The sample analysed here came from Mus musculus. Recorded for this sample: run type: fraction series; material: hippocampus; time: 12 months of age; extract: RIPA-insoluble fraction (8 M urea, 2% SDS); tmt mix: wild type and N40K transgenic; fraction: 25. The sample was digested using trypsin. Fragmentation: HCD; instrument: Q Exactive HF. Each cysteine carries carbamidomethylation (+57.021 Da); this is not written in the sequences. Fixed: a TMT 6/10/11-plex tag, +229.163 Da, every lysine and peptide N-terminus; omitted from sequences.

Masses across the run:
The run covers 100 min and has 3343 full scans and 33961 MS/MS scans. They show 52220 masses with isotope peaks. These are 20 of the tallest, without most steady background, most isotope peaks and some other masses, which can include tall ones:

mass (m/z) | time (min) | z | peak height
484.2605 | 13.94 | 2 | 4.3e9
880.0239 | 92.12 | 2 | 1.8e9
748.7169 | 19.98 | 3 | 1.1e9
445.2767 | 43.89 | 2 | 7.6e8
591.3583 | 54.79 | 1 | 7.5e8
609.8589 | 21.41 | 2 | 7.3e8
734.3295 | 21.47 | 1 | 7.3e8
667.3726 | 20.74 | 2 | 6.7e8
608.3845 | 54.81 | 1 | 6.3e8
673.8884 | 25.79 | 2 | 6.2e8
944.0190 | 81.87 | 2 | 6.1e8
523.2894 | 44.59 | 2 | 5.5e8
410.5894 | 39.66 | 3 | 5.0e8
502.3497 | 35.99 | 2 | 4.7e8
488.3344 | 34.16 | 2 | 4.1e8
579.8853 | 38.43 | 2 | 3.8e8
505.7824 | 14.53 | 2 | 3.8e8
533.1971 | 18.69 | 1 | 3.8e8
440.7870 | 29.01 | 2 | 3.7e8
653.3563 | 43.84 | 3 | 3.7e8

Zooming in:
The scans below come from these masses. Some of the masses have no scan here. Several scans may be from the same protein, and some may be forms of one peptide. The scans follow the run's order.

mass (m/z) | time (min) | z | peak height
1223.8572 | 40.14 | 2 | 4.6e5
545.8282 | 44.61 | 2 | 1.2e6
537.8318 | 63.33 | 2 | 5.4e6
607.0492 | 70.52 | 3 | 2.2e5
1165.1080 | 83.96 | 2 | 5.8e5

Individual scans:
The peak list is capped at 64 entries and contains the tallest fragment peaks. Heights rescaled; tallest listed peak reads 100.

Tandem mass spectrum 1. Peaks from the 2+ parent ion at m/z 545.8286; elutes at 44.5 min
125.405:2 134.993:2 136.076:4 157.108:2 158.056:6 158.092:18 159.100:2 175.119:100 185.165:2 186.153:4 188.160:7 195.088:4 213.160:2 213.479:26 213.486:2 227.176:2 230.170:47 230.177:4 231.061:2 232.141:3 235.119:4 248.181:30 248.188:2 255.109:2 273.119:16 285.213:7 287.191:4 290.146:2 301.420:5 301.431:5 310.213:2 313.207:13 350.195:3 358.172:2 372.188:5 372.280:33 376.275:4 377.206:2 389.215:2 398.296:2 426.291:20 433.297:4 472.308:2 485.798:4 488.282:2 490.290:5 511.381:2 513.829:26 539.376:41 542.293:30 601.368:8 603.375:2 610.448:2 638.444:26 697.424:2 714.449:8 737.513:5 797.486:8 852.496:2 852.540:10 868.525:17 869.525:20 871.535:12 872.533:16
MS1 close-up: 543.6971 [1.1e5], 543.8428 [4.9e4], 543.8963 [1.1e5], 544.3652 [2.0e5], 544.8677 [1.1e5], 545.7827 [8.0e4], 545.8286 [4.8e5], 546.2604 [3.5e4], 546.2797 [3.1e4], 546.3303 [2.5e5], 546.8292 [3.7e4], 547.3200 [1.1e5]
Assignments:
ion	m/z
y1	175.119
y2	290.146
y3	389.215
y4	488.282
y5	601.368
y6	714.449
b1	377.206
b2	490.290
b3	603.375
y1-H2O	157.108
y1-NH3	158.092
y2-NH3	273.119
y3-NH3	372.188
y6-NH3	697.424
b2-CH4SO	426.291
b3-CH4SO	539.376
b4-CH4SO	638.444
b5-CH4SO	737.513
b6-CH4SO	852.540
precursor-CH4SO²⁺	513.829
tag ion	230.170
Top candidate: M(ox)ILVVDR, 99%
Protein: Laminin subunit alpha-4 (Lama4, P97927)

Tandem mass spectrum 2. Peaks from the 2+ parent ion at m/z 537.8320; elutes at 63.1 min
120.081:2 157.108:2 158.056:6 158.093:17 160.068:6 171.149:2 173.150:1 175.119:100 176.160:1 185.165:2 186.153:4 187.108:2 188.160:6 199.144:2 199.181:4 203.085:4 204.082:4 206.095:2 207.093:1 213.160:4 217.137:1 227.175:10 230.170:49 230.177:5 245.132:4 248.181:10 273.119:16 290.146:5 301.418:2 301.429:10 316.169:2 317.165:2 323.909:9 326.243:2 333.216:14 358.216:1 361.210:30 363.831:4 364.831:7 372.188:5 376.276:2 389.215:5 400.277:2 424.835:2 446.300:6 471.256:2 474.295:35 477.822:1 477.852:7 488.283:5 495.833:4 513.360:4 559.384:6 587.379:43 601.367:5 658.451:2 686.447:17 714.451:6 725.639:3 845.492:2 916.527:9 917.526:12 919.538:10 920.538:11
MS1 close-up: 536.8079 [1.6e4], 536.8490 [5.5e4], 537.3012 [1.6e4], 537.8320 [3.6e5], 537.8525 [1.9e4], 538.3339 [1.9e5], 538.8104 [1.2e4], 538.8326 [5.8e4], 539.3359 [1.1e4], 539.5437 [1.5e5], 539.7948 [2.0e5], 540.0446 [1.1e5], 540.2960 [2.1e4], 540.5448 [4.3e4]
Relative to scan 1, the neutral mass is about 15.99 Da lighter. Recurring here: that scan's y1, y2, y3, y4, y5 and y6. Shifted by that mass: that scan's b1 to 361.210, b2 to 474.295, b3 to 587.379.
Assignments:
ion	m/z
y1	175.119
y2	290.146
y3	389.215
y4	488.283
y5	601.367
y6	714.451
b1	361.210
b2	474.295
b3	587.379
b4	686.447
y1-H2O	157.108
y1-NH3	158.093
y2-NH3	273.119
y3-NH3	372.188
y4-NH3	471.256
a1	333.216
a2	446.300
a3	559.384
a4	658.451
VV-CO internal	171.149
LV-CO internal	185.165
VV internal	199.144
IL-CO internal	199.181
LV internal	213.160
IL internal	227.175
ILV internal	326.243
tag ion	230.170
Top candidate: MILVVDR, 99%
Protein: Laminin subunit alpha-4 (Lama4, P97927)

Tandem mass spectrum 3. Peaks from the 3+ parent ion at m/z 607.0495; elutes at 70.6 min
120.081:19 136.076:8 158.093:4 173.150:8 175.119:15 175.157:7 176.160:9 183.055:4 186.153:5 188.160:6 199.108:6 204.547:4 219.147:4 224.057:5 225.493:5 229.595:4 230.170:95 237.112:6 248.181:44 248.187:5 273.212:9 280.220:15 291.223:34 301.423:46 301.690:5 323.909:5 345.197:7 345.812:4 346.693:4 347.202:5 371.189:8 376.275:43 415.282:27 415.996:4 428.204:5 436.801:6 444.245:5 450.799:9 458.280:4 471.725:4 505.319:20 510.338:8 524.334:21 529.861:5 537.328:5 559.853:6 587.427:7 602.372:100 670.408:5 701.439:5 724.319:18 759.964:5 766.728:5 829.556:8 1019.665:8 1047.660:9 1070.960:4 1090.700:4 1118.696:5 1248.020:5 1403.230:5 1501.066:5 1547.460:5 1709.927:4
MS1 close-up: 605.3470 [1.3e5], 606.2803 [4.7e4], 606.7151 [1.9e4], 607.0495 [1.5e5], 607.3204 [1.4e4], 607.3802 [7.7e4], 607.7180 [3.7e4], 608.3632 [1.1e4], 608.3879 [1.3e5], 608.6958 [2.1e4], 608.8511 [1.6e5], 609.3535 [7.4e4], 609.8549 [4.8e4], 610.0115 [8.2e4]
Assignments:
ion	m/z
y1	376.275
y2	505.319
y3	602.372
y3²⁺	301.690
y4	701.439
b1	587.427
b3	829.556
b3²⁺	415.282
b4²⁺	450.799
b5	1047.660
b5²⁺	524.334
b6	1118.696
b6²⁺	559.853
a5	1019.665
a6	1090.700
imm F	120.081
tag ion	230.170
Top candidate: KLEAFAVPEK, 99%
Protein: E3 ubiquitin-protein ligase MSL2 (Msl2, Q69ZF8)

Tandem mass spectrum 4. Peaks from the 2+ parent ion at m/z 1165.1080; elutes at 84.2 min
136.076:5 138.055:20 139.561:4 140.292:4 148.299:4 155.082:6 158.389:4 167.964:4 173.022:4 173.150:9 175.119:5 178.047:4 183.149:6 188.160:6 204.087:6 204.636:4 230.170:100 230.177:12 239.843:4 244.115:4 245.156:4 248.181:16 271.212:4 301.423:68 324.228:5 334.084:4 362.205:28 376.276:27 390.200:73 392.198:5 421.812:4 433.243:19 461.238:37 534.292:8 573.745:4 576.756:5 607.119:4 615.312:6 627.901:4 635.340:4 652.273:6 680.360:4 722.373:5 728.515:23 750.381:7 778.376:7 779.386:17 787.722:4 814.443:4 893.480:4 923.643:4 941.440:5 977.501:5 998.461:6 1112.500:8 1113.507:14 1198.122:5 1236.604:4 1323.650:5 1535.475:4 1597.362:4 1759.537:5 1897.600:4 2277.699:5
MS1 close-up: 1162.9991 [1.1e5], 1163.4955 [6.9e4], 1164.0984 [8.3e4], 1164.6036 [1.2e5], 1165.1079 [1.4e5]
Assignments:
ion	m/z
y1	376.276
b1	390.200
b2	461.238
b4	615.312
b5	778.376
b6	941.440
b7	998.461
b8	1112.500
a1	362.205
a2	433.243
a5	750.381
PLL internal	324.228
PGYYGN internal	652.273
imm Y	136.076
tag ion	230.170
Top candidate: CAPGYYGNPLLIGSTCK, 99%
Protein: Laminin subunit alpha-4 (Lama4, P97927)

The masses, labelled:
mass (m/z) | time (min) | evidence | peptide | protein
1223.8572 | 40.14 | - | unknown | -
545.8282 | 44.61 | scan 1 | M(ox)ILVVDR | Lama4
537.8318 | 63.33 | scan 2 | MILVVDR | Lama4
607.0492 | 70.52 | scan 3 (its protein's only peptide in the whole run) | KLEAFAVPEK | Msl2 (rests on one peptide)
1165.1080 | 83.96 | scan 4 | CAPGYYGNPLLIGSTCK | Lama4

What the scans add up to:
- Scans 1, 2 and 4: 2 peptides of Laminin subunit alpha-4 (Lama4, P97927). These scans cover residues 169-185 and 1144-1150 of its 1816 residues.